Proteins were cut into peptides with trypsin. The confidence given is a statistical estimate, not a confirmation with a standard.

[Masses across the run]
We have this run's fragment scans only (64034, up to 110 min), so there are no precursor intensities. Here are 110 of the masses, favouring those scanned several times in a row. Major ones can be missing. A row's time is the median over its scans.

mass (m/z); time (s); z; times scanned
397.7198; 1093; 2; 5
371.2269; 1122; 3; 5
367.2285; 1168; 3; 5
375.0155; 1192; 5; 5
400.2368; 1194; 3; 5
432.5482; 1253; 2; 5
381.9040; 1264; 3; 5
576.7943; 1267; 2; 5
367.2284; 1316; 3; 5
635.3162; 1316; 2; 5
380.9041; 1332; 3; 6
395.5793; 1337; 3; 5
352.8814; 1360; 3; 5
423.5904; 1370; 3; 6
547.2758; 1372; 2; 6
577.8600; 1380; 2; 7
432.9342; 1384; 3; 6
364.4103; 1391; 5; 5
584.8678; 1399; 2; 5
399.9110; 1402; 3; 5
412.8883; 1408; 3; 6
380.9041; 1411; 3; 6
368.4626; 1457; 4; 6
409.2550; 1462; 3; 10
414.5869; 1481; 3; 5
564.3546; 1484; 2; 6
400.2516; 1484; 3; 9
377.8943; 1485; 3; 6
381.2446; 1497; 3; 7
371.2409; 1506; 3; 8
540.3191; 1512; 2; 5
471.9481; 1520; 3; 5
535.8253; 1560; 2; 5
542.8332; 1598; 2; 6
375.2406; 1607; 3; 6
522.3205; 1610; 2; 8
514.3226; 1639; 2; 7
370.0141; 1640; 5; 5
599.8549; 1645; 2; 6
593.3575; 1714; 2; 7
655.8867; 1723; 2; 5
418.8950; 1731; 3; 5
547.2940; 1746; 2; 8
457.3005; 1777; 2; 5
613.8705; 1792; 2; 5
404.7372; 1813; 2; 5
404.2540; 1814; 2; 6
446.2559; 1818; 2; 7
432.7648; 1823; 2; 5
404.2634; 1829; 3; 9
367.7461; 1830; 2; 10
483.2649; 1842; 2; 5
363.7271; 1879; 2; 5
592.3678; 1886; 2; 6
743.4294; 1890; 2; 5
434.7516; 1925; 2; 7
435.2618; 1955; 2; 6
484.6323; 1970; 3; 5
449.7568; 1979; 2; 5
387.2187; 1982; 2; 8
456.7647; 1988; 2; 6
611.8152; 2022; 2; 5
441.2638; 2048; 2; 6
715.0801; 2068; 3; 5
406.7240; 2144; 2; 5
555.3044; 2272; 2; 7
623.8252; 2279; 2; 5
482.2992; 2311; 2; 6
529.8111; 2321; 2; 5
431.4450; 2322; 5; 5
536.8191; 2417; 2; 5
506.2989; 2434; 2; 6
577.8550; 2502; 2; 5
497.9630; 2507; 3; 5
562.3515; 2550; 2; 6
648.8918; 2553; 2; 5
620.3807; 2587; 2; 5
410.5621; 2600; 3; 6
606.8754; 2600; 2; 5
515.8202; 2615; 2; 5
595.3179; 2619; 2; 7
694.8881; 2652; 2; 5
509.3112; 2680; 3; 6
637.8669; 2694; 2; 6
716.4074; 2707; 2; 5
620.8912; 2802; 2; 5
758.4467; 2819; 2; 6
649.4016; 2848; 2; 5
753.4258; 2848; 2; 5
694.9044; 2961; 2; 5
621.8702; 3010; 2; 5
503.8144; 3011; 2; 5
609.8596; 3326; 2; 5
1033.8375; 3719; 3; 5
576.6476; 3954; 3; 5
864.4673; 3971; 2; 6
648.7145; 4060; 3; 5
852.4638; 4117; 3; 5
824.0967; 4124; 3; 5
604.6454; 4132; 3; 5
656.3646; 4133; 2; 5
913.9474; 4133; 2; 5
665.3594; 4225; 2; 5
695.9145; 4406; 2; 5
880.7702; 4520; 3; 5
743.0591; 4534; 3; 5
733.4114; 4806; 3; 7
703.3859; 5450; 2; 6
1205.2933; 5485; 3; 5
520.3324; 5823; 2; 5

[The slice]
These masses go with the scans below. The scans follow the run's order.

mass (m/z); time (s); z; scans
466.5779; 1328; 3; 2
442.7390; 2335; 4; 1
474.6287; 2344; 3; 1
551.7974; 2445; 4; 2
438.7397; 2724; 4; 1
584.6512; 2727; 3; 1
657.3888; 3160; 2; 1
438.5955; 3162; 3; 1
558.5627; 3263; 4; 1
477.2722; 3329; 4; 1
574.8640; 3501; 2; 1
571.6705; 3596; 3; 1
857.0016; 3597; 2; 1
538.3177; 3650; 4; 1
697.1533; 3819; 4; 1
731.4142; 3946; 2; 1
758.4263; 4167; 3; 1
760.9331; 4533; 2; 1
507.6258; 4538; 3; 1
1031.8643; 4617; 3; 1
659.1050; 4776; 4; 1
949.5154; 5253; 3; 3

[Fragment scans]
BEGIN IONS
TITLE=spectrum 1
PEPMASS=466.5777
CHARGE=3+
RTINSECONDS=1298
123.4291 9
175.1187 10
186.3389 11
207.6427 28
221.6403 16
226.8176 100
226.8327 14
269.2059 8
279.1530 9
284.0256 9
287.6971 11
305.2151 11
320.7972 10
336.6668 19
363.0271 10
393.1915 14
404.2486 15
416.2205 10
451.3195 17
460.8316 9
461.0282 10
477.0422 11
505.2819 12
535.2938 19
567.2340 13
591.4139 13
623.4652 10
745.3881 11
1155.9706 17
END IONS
Top candidate: no reliable match

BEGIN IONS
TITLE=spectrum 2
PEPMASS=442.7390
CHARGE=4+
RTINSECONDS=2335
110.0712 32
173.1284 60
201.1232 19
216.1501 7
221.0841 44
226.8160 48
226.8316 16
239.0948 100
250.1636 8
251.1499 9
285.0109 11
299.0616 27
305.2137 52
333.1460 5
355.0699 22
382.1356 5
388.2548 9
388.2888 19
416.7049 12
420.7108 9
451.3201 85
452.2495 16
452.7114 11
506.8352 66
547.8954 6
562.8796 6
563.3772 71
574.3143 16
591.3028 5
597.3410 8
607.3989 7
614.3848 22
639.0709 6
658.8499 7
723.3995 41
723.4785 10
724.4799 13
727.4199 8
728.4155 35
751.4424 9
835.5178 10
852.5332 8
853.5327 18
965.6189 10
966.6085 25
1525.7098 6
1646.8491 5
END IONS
Top candidate: (+304.21)-M(+15.99)ADEHLHYK(+304.21)
Match confidence: confident
Ions assigned:
451.32	y1 +K(+304.21)
614.38	y2 +Y
751.44	y3 +H
251.15	y3+++
658.85	y8++
452.25	b1 +(+304.21)-M(+15.99)
452.71	b5++
574.31	b3-CH4SO
110.07	Imm-H
305.21	intact tag

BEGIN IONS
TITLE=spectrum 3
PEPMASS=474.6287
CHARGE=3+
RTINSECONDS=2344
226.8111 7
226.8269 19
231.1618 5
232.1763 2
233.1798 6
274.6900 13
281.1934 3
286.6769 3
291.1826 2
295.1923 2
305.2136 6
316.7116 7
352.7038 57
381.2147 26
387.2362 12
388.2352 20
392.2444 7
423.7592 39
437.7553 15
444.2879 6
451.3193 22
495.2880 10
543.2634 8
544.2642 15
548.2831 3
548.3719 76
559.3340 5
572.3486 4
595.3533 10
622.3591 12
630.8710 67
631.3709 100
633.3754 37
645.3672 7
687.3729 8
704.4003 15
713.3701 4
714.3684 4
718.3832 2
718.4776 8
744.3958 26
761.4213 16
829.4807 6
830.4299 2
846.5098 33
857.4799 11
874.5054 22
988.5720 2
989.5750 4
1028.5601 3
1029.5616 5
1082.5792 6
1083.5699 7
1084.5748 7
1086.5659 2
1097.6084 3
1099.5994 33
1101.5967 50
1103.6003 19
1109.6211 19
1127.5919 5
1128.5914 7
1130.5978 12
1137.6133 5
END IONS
Top candidate: (+304.21)-RQDGIPK(+304.21)
Match confidence: confident
Ions assigned:
451.32	y1 +K(+304.21)
548.37	y2 +P
274.69	y2++
718.48	y4 +GI
231.16	b1++ +(+304.21)-R
295.19	b2++ +Q
704.40	b3 +D
352.70	b3++
761.42	b4 +G
381.21	b4++
874.51	b5 +I
437.76	b5++
572.35	b2-NH3
286.68	b2-NH3++
687.37	b3-NH3
744.40	b4-NH3
857.48	b5-NH3
846.51	a5
305.21	intact tag

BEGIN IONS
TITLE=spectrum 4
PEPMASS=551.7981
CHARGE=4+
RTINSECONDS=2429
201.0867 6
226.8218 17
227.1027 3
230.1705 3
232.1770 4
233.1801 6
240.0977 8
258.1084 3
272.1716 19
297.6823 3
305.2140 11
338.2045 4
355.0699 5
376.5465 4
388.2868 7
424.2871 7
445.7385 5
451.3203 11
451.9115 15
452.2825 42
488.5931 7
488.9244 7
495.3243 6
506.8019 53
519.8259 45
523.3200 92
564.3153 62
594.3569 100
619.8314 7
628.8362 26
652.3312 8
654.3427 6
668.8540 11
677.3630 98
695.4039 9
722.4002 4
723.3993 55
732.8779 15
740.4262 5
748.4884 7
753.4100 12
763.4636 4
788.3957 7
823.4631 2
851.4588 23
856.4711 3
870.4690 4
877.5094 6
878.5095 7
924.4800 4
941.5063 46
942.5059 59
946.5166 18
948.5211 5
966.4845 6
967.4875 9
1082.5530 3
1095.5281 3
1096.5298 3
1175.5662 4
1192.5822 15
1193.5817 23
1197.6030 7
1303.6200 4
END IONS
Top candidate: (+304.21)-FAAEQPEN(+0.98)GK(+304.21)NHPR
Match confidence: confident
Ions assigned:
272.17	y2 +PR
506.80	y6++
338.20	y6+++
564.32	y7++ +N(+0.98)
376.55	y7+++
628.84	y8++ +E
677.36	y9++ +P
451.91	y9+++
452.28	b1 +(+304.21)-F
523.32	b2 +A
594.36	b3 +A
723.40	b4 +E
851.46	b5 +Q
1192.58	b8 +PEN(+0.98)
619.83	y8-H2O++
668.85	y9-NH3++
732.88	y10-NH3++
424.29	a1
495.32	a2
695.40	a4
823.46	a5
201.09	int AE
227.10	int PE
240.10	int EQ-H2O
258.11	int EQ
305.21	intact tag
1193.58	b8 M+1

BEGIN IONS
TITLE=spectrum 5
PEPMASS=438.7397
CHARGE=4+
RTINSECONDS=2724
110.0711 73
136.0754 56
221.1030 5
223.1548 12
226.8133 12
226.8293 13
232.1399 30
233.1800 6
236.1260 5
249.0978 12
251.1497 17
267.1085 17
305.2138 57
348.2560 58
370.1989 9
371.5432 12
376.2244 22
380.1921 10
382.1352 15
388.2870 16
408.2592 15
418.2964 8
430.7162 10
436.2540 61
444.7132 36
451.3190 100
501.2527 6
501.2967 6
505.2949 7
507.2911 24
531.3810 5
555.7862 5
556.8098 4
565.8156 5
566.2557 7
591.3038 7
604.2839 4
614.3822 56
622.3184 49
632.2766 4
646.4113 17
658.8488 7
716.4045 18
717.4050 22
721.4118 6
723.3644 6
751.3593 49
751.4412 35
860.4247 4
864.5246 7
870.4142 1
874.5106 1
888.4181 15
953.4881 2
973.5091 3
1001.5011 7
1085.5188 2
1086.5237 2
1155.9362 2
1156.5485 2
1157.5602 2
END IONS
Compared with scan 2, this peptide measures about 16.00 Da lighter. Shared peaks include scan 2's y1, y2, y3, y3+++ and y8++. Moved by the same mass, divided by the ion's charge: scan 2's b1 to 436.25, b5++ to 444.71.
Top candidate: (+304.21)-MADEHLHYK(+304.21)
Match confidence: confident
Ions assigned:
451.32	y1 +K(+304.21)
614.38	y2 +Y
751.44	y3 +H
376.22	y3++
251.15	y3+++
864.52	y4 +L
501.30	y5++ +H
565.82	y6++ +E
658.85	y8++ +AD
436.25	b1 +(+304.21)-M
507.29	b2 +A
622.32	b3 +D
751.36	b4 +E
888.42	b5 +H
444.71	b5++
1001.50	b6 +L
501.25	b6++
380.19	b7+++ +H
556.81	y6-H2O++
870.41	b5-H2O
408.26	a1
723.36	a4
860.42	a5
973.51	a6
249.10	int EH-H2O
267.11	int EH
382.14	int DEH
110.07	Imm-H
136.08	Imm-Y
305.21	intact tag

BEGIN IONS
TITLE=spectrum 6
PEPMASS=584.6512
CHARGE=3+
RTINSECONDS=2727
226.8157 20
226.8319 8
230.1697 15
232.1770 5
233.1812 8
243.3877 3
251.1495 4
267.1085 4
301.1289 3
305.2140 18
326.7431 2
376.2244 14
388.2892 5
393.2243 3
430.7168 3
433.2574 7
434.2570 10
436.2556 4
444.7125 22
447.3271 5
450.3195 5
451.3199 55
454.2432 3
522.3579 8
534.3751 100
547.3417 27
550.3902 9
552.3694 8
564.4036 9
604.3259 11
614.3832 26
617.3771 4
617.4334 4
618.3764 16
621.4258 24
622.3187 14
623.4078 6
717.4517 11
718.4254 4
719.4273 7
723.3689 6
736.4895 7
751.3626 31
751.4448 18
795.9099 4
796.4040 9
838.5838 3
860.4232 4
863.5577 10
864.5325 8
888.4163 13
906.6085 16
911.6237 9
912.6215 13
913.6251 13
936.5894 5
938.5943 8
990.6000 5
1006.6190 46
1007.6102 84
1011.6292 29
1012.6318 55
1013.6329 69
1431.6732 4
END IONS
The same neutral mass as scan 5, at another charge and at about the same time. Shared peaks include scan 5's b4, b5, b5++, y1, y2, y3, y3++ and y4.
Top candidate: (+304.21)-MADEHLHYK(+304.21)
Match confidence: confident
Ions assigned:
451.32	y1 +K(+304.21)
614.38	y2 +Y
751.44	y3 +H
376.22	y3++
864.53	y4 +L
436.26	b1 +(+304.21)-M
622.32	b3 +AD
751.36	b4 +E
888.42	b5 +H
444.71	b5++
723.37	a4
860.42	a5
305.21	intact tag

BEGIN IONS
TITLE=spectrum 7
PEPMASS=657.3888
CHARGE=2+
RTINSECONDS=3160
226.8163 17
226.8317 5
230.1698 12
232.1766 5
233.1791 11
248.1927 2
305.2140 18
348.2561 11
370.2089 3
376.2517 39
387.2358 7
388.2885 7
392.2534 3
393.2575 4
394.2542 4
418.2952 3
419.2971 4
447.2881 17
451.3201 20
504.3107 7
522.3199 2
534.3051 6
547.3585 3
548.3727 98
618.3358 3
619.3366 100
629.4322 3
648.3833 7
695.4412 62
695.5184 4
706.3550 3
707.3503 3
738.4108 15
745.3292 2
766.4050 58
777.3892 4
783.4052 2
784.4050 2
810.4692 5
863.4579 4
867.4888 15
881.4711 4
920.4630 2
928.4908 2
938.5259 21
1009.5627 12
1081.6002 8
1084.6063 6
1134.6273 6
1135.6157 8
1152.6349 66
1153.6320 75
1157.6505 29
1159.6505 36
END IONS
Top candidate: (+304.21)-AAGDFPK(+304.21)
Match confidence: confident
Ions assigned:
451.32	y1 +K(+304.21)
548.37	y2 +P
695.44	y3 +F
810.47	y4 +D
867.49	y5 +G
938.53	y6 +A
376.25	b1 +(+304.21)-A
447.29	b2 +A
504.31	b3 +G
619.34	b4 +D
766.41	b5 +F
863.46	b6 +P
348.26	a1
419.30	a2
738.41	a5
648.38	precursor-H2O++
305.21	intact tag

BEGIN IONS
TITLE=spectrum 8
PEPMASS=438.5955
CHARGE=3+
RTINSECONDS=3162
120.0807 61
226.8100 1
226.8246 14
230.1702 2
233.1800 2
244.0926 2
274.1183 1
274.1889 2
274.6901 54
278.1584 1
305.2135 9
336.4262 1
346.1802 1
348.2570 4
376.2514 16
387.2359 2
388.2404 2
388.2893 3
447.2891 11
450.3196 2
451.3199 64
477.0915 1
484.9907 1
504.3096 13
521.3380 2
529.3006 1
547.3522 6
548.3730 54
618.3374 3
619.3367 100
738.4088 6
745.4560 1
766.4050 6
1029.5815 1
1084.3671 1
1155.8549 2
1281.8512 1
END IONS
Same neutral mass as scan 7, at another charge and at about the same time. Recurring here: that scan's b1, b2, b3, b4, b5, y1 and y2.
Top candidate: (+304.21)-AAGDFPK(+304.21)
Match confidence: confident
Ions assigned:
451.32	y1 +K(+304.21)
548.37	y2 +P
274.69	y2++
376.25	b1 +(+304.21)-A
447.29	b2 +A
504.31	b3 +G
619.34	b4 +D
766.41	b5 +F
348.26	a1
738.41	a5
244.09	int AGD
120.08	Imm-F
305.21	intact tag

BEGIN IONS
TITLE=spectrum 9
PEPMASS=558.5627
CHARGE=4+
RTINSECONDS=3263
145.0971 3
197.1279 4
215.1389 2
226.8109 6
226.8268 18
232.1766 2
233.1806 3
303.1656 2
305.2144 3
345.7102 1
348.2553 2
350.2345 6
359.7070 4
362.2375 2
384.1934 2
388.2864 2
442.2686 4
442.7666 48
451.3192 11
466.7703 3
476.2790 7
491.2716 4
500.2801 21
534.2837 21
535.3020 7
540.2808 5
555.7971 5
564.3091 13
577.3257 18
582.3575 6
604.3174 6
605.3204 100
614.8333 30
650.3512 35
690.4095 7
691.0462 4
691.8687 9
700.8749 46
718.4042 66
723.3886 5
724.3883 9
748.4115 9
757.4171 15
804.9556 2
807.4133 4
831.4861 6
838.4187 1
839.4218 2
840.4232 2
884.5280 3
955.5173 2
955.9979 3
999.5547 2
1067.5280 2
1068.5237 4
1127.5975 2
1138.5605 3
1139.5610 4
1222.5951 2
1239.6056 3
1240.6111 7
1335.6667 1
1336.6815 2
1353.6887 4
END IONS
Top candidate: (+304.21)-GDGAILTATQN(+0.98)GYGK(+304.21)R
Match confidence: confident
Ions assigned:
884.53	y5
442.77	y5++
999.55	y6 +N(+0.98)
500.28	y6++
564.31	y7++ +Q
614.83	y8++ +T
650.35	y9++ +A
700.87	y10++ +T
757.42	y11++ +L
362.24	b1 +(+304.21)-G
534.28	b3 +DG
605.32	b4 +A
718.40	b5 +I
831.49	b6 +L
555.80	y7-NH3++
691.87	y10-H2O++
748.41	y11-H2O++
804.96	y12-H2O++
577.33	a4
690.41	a5
197.13	int LT-H2O
215.14	int LT
305.21	intact tag

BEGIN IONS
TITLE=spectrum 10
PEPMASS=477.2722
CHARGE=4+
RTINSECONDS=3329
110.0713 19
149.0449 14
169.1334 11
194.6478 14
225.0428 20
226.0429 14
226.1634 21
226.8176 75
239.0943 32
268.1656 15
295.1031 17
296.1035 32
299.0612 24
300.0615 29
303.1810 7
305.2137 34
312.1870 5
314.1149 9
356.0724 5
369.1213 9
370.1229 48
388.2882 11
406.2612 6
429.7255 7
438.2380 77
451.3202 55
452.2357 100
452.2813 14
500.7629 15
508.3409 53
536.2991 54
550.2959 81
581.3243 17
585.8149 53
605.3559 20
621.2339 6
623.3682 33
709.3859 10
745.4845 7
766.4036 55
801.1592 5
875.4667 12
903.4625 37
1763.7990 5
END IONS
Top candidate: (+304.21)-FEQGHPVALN(+0.98)GK(+304.21)
Match confidence: probable
Ions assigned:
451.32	y1 +K(+304.21)
226.16	y1++
508.34	y2 +G
623.37	y3 +N(+0.98)
312.19	y3++
452.28	b1 +(+304.21)-F
581.32	b2 +E
709.39	b3 +Q
766.40	b4 +G
903.46	b5 +H
452.24	b5++
500.76	b6++ +P
550.30	b7++ +V
585.81	b8++ +A
605.36	y3-H2O
875.47	a5
268.17	int PVA
110.07	Imm-H
305.21	intact tag

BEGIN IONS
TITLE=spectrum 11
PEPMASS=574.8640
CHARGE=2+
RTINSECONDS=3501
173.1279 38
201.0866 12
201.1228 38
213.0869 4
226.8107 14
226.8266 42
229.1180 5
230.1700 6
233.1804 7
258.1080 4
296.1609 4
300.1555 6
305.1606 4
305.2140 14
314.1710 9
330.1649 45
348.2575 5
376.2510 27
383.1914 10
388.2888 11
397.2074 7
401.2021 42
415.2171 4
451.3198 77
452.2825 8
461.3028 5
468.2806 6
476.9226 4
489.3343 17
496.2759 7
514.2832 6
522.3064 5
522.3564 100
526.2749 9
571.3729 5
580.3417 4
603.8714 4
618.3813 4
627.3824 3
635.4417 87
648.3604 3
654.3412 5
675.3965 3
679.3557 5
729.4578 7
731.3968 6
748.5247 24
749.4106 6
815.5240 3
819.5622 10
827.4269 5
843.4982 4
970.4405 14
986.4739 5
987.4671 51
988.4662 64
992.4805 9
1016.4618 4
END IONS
Top candidate: TVEAILAK(+304.21)
Match confidence: confident
Ions assigned:
451.32	y1 +K(+304.21)
522.36	y2 +A
635.44	y3 +L
748.52	y4 +I
819.56	y5 +A
201.12	b2 +TV
330.16	b3 +E
401.20	b4 +A
514.28	b5 +I
383.19	b4-H2O
496.28	b5-H2O
173.13	a2
201.09	int EA
229.12	int VE
296.16	int EAI-H2O
300.16	int VEA
314.17	int EAI
305.21	intact tag

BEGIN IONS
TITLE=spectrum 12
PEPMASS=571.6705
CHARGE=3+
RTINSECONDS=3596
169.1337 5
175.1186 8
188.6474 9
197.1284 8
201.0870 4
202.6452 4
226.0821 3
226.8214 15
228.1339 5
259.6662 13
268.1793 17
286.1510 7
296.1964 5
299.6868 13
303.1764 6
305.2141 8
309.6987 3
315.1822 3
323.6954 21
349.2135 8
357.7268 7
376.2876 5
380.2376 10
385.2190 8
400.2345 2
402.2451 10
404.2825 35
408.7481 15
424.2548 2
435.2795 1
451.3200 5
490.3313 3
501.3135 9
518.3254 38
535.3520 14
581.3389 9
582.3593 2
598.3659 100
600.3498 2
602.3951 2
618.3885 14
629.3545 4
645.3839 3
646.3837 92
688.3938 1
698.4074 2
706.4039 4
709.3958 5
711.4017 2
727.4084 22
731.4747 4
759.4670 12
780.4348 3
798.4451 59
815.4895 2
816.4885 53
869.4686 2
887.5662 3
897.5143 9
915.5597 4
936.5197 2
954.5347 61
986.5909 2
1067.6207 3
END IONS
Top candidate: (+304.21)-VNQLGVAEPVVQR
Match confidence: confident
Ions assigned:
175.12	y1 +R
303.18	y2 +Q
402.25	y3 +V
501.31	y4 +V
598.37	y5 +P
299.69	y5++
727.41	y6 +E
798.45	y7 +A
897.51	y8 +V
954.53	y9 +G
1067.62	y10 +L
404.28	b1 +(+304.21)-V
518.33	b2 +N
646.38	b3 +Q
759.47	b4 +L
816.49	b5 +G
915.56	b6 +V
986.59	b7 +A
286.15	y2-NH3
385.22	y3-NH3
581.34	y5-NH3
709.40	y6-H2O
780.43	y7-H2O
936.52	y9-H2O
629.35	b3-NH3
376.29	a1
490.33	a2
618.39	a3
731.47	a4
887.57	a6
169.13	int PV-CO
197.13	int PV
201.09	int AE
228.13	int VQ
296.20	int PVV
424.25	int PVVQ
305.21	intact tag

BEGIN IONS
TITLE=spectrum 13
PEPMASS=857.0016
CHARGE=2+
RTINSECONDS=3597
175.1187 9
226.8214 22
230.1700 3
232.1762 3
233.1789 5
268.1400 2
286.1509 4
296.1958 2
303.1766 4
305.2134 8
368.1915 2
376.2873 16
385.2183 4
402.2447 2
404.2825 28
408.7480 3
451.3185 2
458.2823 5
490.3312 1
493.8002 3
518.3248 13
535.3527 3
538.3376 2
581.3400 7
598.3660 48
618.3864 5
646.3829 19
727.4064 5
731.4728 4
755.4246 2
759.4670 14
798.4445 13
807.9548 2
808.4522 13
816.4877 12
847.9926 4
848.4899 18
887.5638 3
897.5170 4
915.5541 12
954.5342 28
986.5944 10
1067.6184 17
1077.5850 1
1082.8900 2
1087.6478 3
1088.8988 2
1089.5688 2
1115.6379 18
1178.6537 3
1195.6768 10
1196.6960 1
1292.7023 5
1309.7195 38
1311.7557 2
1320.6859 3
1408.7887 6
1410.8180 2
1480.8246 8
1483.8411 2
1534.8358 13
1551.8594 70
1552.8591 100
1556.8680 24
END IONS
Same neutral mass as scan 12, at another charge and at about the same time. The peaks in common include that scan's y2, y3, y5, y6, y7, y8, y9 and y10.
Top candidate: (+304.21)-VNQLGVAEPVVQR
Match confidence: confident
Ions assigned:
175.12	y1 +R
303.18	y2 +Q
402.24	y3 +V
598.37	y5 +PV
727.41	y6 +E
798.44	y7 +A
897.52	y8 +V
954.53	y9 +G
1067.62	y10 +L
1195.68	y11 +Q
1309.72	y12 +N
404.28	b1 +(+304.21)-V
518.32	b2 +N
646.38	b3 +Q
759.47	b4 +L
816.49	b5 +G
915.55	b6 +V
986.59	b7 +A
1115.64	b8 +E
1311.76	b10 +PV
1410.82	b11 +V
286.15	y2-NH3
385.22	y3-NH3
581.34	y5-NH3
1178.65	y11-NH3
1292.70	y12-NH3
376.29	a1
490.33	a2
618.39	a3
731.47	a4
887.56	a6
1087.65	a8
847.99	precursor-H2O++
848.49	precursor-NH3++
296.20	int PVV
305.21	intact tag

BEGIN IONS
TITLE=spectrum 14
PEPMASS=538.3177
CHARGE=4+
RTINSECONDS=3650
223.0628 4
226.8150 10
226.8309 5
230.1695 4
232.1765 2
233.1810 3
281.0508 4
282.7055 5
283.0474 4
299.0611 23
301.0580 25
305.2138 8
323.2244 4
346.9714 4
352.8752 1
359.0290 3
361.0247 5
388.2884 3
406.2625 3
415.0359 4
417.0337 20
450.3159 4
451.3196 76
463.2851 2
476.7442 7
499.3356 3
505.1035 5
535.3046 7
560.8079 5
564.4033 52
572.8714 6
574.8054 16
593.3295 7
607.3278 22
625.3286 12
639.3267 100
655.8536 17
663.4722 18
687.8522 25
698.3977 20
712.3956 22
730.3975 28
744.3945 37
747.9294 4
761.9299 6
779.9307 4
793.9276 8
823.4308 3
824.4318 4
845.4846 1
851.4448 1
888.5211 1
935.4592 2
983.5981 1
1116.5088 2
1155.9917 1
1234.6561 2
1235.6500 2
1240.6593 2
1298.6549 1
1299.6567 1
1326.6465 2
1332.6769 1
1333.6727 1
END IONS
Top candidate: (+304.21)-TGAM(+15.99)DRPVEPIVIK(+304.21)
Match confidence: confident
Ions assigned:
451.32	y1 +K(+304.21)
564.40	y2 +I
282.71	y2++
663.47	y3 +V
406.26	b1 +(+304.21)-T
463.29	b2 +G
476.74	b6++
574.81	b8++ +PV
639.33	b9++ +E
687.85	b10++ +P
744.39	b11++ +I
793.93	b12++ +V
935.46	b6-NH3
305.21	intact tag

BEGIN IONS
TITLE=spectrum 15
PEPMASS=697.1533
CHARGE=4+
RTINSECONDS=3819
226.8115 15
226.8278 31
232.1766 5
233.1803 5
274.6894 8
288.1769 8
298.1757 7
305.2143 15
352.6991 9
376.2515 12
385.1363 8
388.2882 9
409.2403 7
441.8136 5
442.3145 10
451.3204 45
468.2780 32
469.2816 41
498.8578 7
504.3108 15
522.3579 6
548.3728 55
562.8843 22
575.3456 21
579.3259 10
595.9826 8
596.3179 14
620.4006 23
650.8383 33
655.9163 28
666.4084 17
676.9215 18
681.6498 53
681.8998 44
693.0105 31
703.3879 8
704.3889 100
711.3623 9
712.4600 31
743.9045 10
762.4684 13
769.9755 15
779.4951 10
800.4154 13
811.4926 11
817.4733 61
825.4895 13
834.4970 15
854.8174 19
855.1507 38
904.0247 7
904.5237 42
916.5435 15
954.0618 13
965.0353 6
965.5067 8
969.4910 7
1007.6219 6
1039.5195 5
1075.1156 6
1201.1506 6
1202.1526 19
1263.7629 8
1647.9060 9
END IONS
Top candidate: (+304.21)-AAGAELVGMEDLAEQIK(+304.21)K(+304.21)
Match confidence: confident
Ions assigned:
451.32	y1 +K(+304.21)
442.31	y2++ +K(+304.21)
498.86	y3++ +I
562.88	y4++ +Q
376.25	b1 +(+304.21)-A
504.31	b3 +AG
575.35	b4 +A
704.39	b5 +E
817.47	b6 +L
916.54	b7 +V
305.21	intact tag

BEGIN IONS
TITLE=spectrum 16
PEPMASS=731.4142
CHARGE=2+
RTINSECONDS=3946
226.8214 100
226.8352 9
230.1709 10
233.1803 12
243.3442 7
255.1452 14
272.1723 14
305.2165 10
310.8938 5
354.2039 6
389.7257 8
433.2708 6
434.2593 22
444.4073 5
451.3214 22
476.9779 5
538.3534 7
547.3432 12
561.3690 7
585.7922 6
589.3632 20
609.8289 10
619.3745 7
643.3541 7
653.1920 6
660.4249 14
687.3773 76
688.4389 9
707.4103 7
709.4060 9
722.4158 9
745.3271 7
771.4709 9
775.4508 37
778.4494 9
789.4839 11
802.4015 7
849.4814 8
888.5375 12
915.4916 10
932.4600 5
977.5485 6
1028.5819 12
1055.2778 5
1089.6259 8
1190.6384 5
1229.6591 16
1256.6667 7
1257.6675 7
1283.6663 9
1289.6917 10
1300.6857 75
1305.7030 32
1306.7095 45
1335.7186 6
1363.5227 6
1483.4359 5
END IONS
Top candidate: (+304.21)-EILDLSNTPR
Match confidence: confident
Ions assigned:
272.17	y2 +PR
687.38	y6
802.40	y7 +D
915.49	y8 +L
1028.58	y9 +I
434.26	b1 +(+304.21)-E
547.34	b2 +I
660.42	b3 +L
775.45	b4 +D
888.54	b5 +L
1089.63	b7 +SN
1190.64	b8 +T
255.15	y2-NH3
722.42	precursor-H2O++
305.22	intact tag

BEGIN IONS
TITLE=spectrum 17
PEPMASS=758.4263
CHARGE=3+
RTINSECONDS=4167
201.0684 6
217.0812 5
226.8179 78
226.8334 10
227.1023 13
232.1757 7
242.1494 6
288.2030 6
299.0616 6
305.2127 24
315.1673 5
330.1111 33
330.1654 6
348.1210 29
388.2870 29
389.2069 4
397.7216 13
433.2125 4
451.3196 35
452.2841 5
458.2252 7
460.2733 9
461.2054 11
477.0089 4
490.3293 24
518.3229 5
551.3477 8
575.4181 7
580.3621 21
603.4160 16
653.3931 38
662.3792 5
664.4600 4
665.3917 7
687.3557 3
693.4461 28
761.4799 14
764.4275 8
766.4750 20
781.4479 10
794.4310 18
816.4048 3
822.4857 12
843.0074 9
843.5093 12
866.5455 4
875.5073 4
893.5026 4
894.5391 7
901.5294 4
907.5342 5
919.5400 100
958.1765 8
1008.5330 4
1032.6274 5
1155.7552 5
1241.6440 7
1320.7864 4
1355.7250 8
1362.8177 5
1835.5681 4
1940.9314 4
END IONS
Top candidate: MSELQYGK(+304.21)IPELEK(+304.21)
Match confidence: confident
Ions assigned:
451.32	y1 +K(+304.21)
580.36	y2 +E
693.45	y3 +L
822.49	y4 +E
919.54	y5 +P
460.27	y5++
1032.63	y6 +I
761.48	y8++ +GK(+304.21)
843.01	y9++ +Y
348.12	b3 +MSE
461.21	b4 +L
1241.64	b8
901.53	y5-H2O
201.07	b2-H2O
330.11	b3-H2O
433.21	a4
330.17	int SEL
458.23	int SELQ
603.42	int GK(+304.21)I
653.39	int YGK(+304.21)
766.48	int YGK(+304.21)I
781.45	int QYGK(+304.21)
305.21	intact tag
843.51	y9++ M+1

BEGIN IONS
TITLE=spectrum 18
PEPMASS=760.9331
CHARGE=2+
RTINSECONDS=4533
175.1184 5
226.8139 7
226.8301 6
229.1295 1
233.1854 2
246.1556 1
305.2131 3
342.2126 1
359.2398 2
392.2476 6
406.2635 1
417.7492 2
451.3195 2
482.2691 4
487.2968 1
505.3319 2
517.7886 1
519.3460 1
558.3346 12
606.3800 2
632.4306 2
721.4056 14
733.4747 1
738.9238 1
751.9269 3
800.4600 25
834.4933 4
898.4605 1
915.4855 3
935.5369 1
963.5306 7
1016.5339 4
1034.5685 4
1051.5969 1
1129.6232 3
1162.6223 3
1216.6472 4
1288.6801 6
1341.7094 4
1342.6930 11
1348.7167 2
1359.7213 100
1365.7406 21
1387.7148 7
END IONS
Top candidate: (+304.21)-SLTDLEAQLAR
Match confidence: confident
Ions assigned:
175.12	y1 +R
246.16	y2 +A
359.24	y3 +L
487.30	y4 +Q
558.33	y5 +A
800.46	y7 +LE
915.49	y8 +D
1016.53	y9 +T
1129.62	y10 +L
392.25	b1 +(+304.21)-S
505.33	b2 +L
606.38	b3 +T
721.41	b4 +D
834.49	b5 +L
963.53	b6 +E
1034.57	b7 +A
1162.62	b8 +Q
229.13	y2-NH3
342.21	y3-NH3
898.46	y8-NH3
935.54	a6
751.93	precursor-H2O++
305.21	intact tag

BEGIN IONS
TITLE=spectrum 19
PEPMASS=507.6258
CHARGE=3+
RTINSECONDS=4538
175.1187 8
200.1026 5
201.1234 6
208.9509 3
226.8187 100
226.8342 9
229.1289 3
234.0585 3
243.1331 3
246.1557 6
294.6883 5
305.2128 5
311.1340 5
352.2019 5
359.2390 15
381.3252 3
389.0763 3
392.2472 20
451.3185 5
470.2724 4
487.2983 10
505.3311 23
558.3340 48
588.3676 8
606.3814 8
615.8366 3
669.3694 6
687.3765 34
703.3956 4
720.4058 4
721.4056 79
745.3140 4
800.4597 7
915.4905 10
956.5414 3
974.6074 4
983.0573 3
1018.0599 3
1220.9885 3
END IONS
Same neutral mass as scan 18, in a different charge state and at about the same time. The peaks in common include that scan's b4, y1, y2, y3, y4, y5, y7 and y8.
Top candidate: (+304.21)-SLTDLEAQLAR
Match confidence: confident
Ions assigned:
175.12	y1 +R
246.16	y2 +A
359.24	y3 +L
487.30	y4 +Q
558.33	y5 +A
687.38	y6 +E
800.46	y7 +L
915.49	y8 +D
392.25	b1 +(+304.21)-S
505.33	b2 +L
606.38	b3 +T
721.41	b4 +D
229.13	y2-NH3
470.27	y4-NH3
669.37	y6-H2O
588.37	b3-H2O
703.40	b4-H2O
200.10	int AQ
243.13	int LE
305.21	intact tag

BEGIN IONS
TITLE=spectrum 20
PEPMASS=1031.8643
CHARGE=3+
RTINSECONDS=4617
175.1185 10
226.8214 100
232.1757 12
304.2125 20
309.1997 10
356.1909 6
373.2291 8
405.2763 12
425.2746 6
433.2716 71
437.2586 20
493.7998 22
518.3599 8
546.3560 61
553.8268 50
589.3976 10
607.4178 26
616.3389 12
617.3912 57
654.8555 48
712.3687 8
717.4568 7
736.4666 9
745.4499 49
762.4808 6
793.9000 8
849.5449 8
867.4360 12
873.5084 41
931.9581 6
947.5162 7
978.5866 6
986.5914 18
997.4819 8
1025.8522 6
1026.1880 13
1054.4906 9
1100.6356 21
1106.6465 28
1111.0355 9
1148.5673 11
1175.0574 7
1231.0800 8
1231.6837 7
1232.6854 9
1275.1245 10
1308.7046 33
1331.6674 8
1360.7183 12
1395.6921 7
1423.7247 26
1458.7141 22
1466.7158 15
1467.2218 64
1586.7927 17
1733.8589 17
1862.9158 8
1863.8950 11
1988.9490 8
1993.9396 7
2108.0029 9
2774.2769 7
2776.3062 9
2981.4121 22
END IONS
Top candidate: (+304.21)-QLAQQLNMEFYDSDQEIEK(+304.21)R
Match confidence: confident
Ions assigned:
175.12	y1 +R
607.42	y2 +K(+304.21)
304.21	y2++
736.47	y3 +E
849.54	y4 +I
425.27	y4++
978.59	y5 +E
1106.65	y6 +Q
553.83	y6++
1308.70	y8 +SD
654.86	y8++
1423.72	y9 +D
712.37	y9++
1586.79	y10 +Y
793.90	y10++
1733.86	y11 +F
867.44	y11++
1862.92	y12 +E
931.96	y12++
1993.94	y13 +M
997.48	y13++
2108.00	y14 +N
1054.49	y14++
1111.04	y15++ +L
1175.06	y16++ +Q
433.27	b1 +(+304.21)-Q
546.36	b2 +L
617.39	b3 +A
745.45	b4 +Q
873.51	b5 +Q
986.59	b6 +L
1100.64	b7 +N
1231.68	b8 +M
1360.72	b9 +E
405.28	a1
518.36	a2
589.40	a3
717.46	a4
1025.85	precursor-H2O+++
1026.19	precursor-NH3+++
356.19	int QLN
1232.69	b8 M+1

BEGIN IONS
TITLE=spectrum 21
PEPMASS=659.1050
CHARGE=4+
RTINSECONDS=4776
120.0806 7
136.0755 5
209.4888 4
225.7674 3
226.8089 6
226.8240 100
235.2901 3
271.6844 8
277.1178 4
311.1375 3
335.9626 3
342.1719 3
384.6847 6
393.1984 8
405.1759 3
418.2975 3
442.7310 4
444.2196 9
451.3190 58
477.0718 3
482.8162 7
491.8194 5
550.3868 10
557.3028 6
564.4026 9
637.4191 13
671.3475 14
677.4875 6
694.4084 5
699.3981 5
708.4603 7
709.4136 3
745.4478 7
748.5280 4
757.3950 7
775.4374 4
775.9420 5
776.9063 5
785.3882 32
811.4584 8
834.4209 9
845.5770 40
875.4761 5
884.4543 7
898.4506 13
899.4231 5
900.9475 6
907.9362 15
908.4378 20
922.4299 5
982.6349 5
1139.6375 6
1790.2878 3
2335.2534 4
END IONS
Top candidate: TRDAINNVEAYFEQHPALLK(+304.21)
Match confidence: confident
Ions assigned:
451.32	y1 +K(+304.21)
564.40	y2 +L
677.49	y3 +L
748.53	y4 +A
845.58	y5 +P
982.63	y6 +H
491.82	y6++
775.44	y10++
875.48	y12++ +EA
444.22	b4
557.30	b5 +I
671.35	b6 +N
785.39	b7 +N
393.20	b7++
884.45	b8 +V
442.73	b8++
384.68	b7-NH3++
757.40	a7
277.12	int FE
311.14	int YF
405.18	int FEQ
120.08	Imm-F
136.08	Imm-Y
775.94	y10++ M+1

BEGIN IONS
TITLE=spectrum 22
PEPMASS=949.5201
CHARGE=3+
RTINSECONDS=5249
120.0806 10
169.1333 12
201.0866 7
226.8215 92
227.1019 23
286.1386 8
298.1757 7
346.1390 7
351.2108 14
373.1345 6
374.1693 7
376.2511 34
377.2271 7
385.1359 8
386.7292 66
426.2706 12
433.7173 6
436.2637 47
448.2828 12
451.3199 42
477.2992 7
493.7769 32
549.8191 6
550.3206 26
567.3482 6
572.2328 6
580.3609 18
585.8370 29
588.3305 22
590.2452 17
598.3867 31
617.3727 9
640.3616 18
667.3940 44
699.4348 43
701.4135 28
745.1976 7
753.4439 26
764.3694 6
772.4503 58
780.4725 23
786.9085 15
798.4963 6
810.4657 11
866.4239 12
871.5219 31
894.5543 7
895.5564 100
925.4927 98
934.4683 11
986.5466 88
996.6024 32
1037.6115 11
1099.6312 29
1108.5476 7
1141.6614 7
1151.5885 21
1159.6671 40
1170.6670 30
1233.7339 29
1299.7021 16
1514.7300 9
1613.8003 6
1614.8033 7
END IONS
Top candidate: (+304.21)-ATYLGDPEFTDVPVSGLLSEK(+304.21)
Match confidence: probable
Ions assigned:
451.32	y1 +K(+304.21)
580.36	y2 +E
667.39	y3 +S
780.47	y4 +L
1037.61	y7 +SGL
1233.73	y9 +PV
617.37	y9++
376.25	b1 +(+304.21)-A
477.30	b2 +T
640.36	b3 +Y
753.44	b4 +L
810.47	b5 +G
925.49	b6 +D
1151.59	b8 +PE
1514.73	b11 +FTD
1613.80	b12 +V
286.14	int LGD
374.17	int PEF
567.35	int PVSGLL
590.25	int PEFTD
120.08	Imm-F
1614.80	b12 M+1

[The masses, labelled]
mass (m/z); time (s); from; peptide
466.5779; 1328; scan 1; no label
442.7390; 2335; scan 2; (+304.21)-M(+15.99)ADEHLHYK(+304.21)
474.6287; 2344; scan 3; (+304.21)-RQDGIPK(+304.21)
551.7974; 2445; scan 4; (+304.21)-FAAEQPEN(+0.98)GK(+304.21)NHPR
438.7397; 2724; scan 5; (+304.21)-MADEHLHYK(+304.21)
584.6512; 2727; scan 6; (+304.21)-MADEHLHYK(+304.21)
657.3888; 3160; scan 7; (+304.21)-AAGDFPK(+304.21)
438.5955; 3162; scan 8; (+304.21)-AAGDFPK(+304.21)
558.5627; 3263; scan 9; (+304.21)-GDGAILTATQN(+0.98)GYGK(+304.21)R
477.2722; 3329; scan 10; (+304.21)-FEQGHPVALN(+0.98)GK(+304.21)
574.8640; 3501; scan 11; TVEAILAK(+304.21)
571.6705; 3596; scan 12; (+304.21)-VNQLGVAEPVVQR
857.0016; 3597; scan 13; (+304.21)-VNQLGVAEPVVQR
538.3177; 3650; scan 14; (+304.21)-TGAM(+15.99)DRPVEPIVIK(+304.21)
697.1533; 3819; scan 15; (+304.21)-AAGAELVGMEDLAEQIK(+304.21)K(+304.21)
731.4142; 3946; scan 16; (+304.21)-EILDLSNTPR
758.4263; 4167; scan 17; MSELQYGK(+304.21)IPELEK(+304.21)
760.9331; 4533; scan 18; (+304.21)-SLTDLEAQLAR
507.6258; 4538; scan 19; (+304.21)-SLTDLEAQLAR
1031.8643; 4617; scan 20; (+304.21)-QLAQQLNMEFYDSDQEIEK(+304.21)R
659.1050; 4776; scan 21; TRDAINNVEAYFEQHPALLK(+304.21)
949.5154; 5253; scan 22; (+304.21)-ATYLGDPEFTDVPVSGLLSEK(+304.21)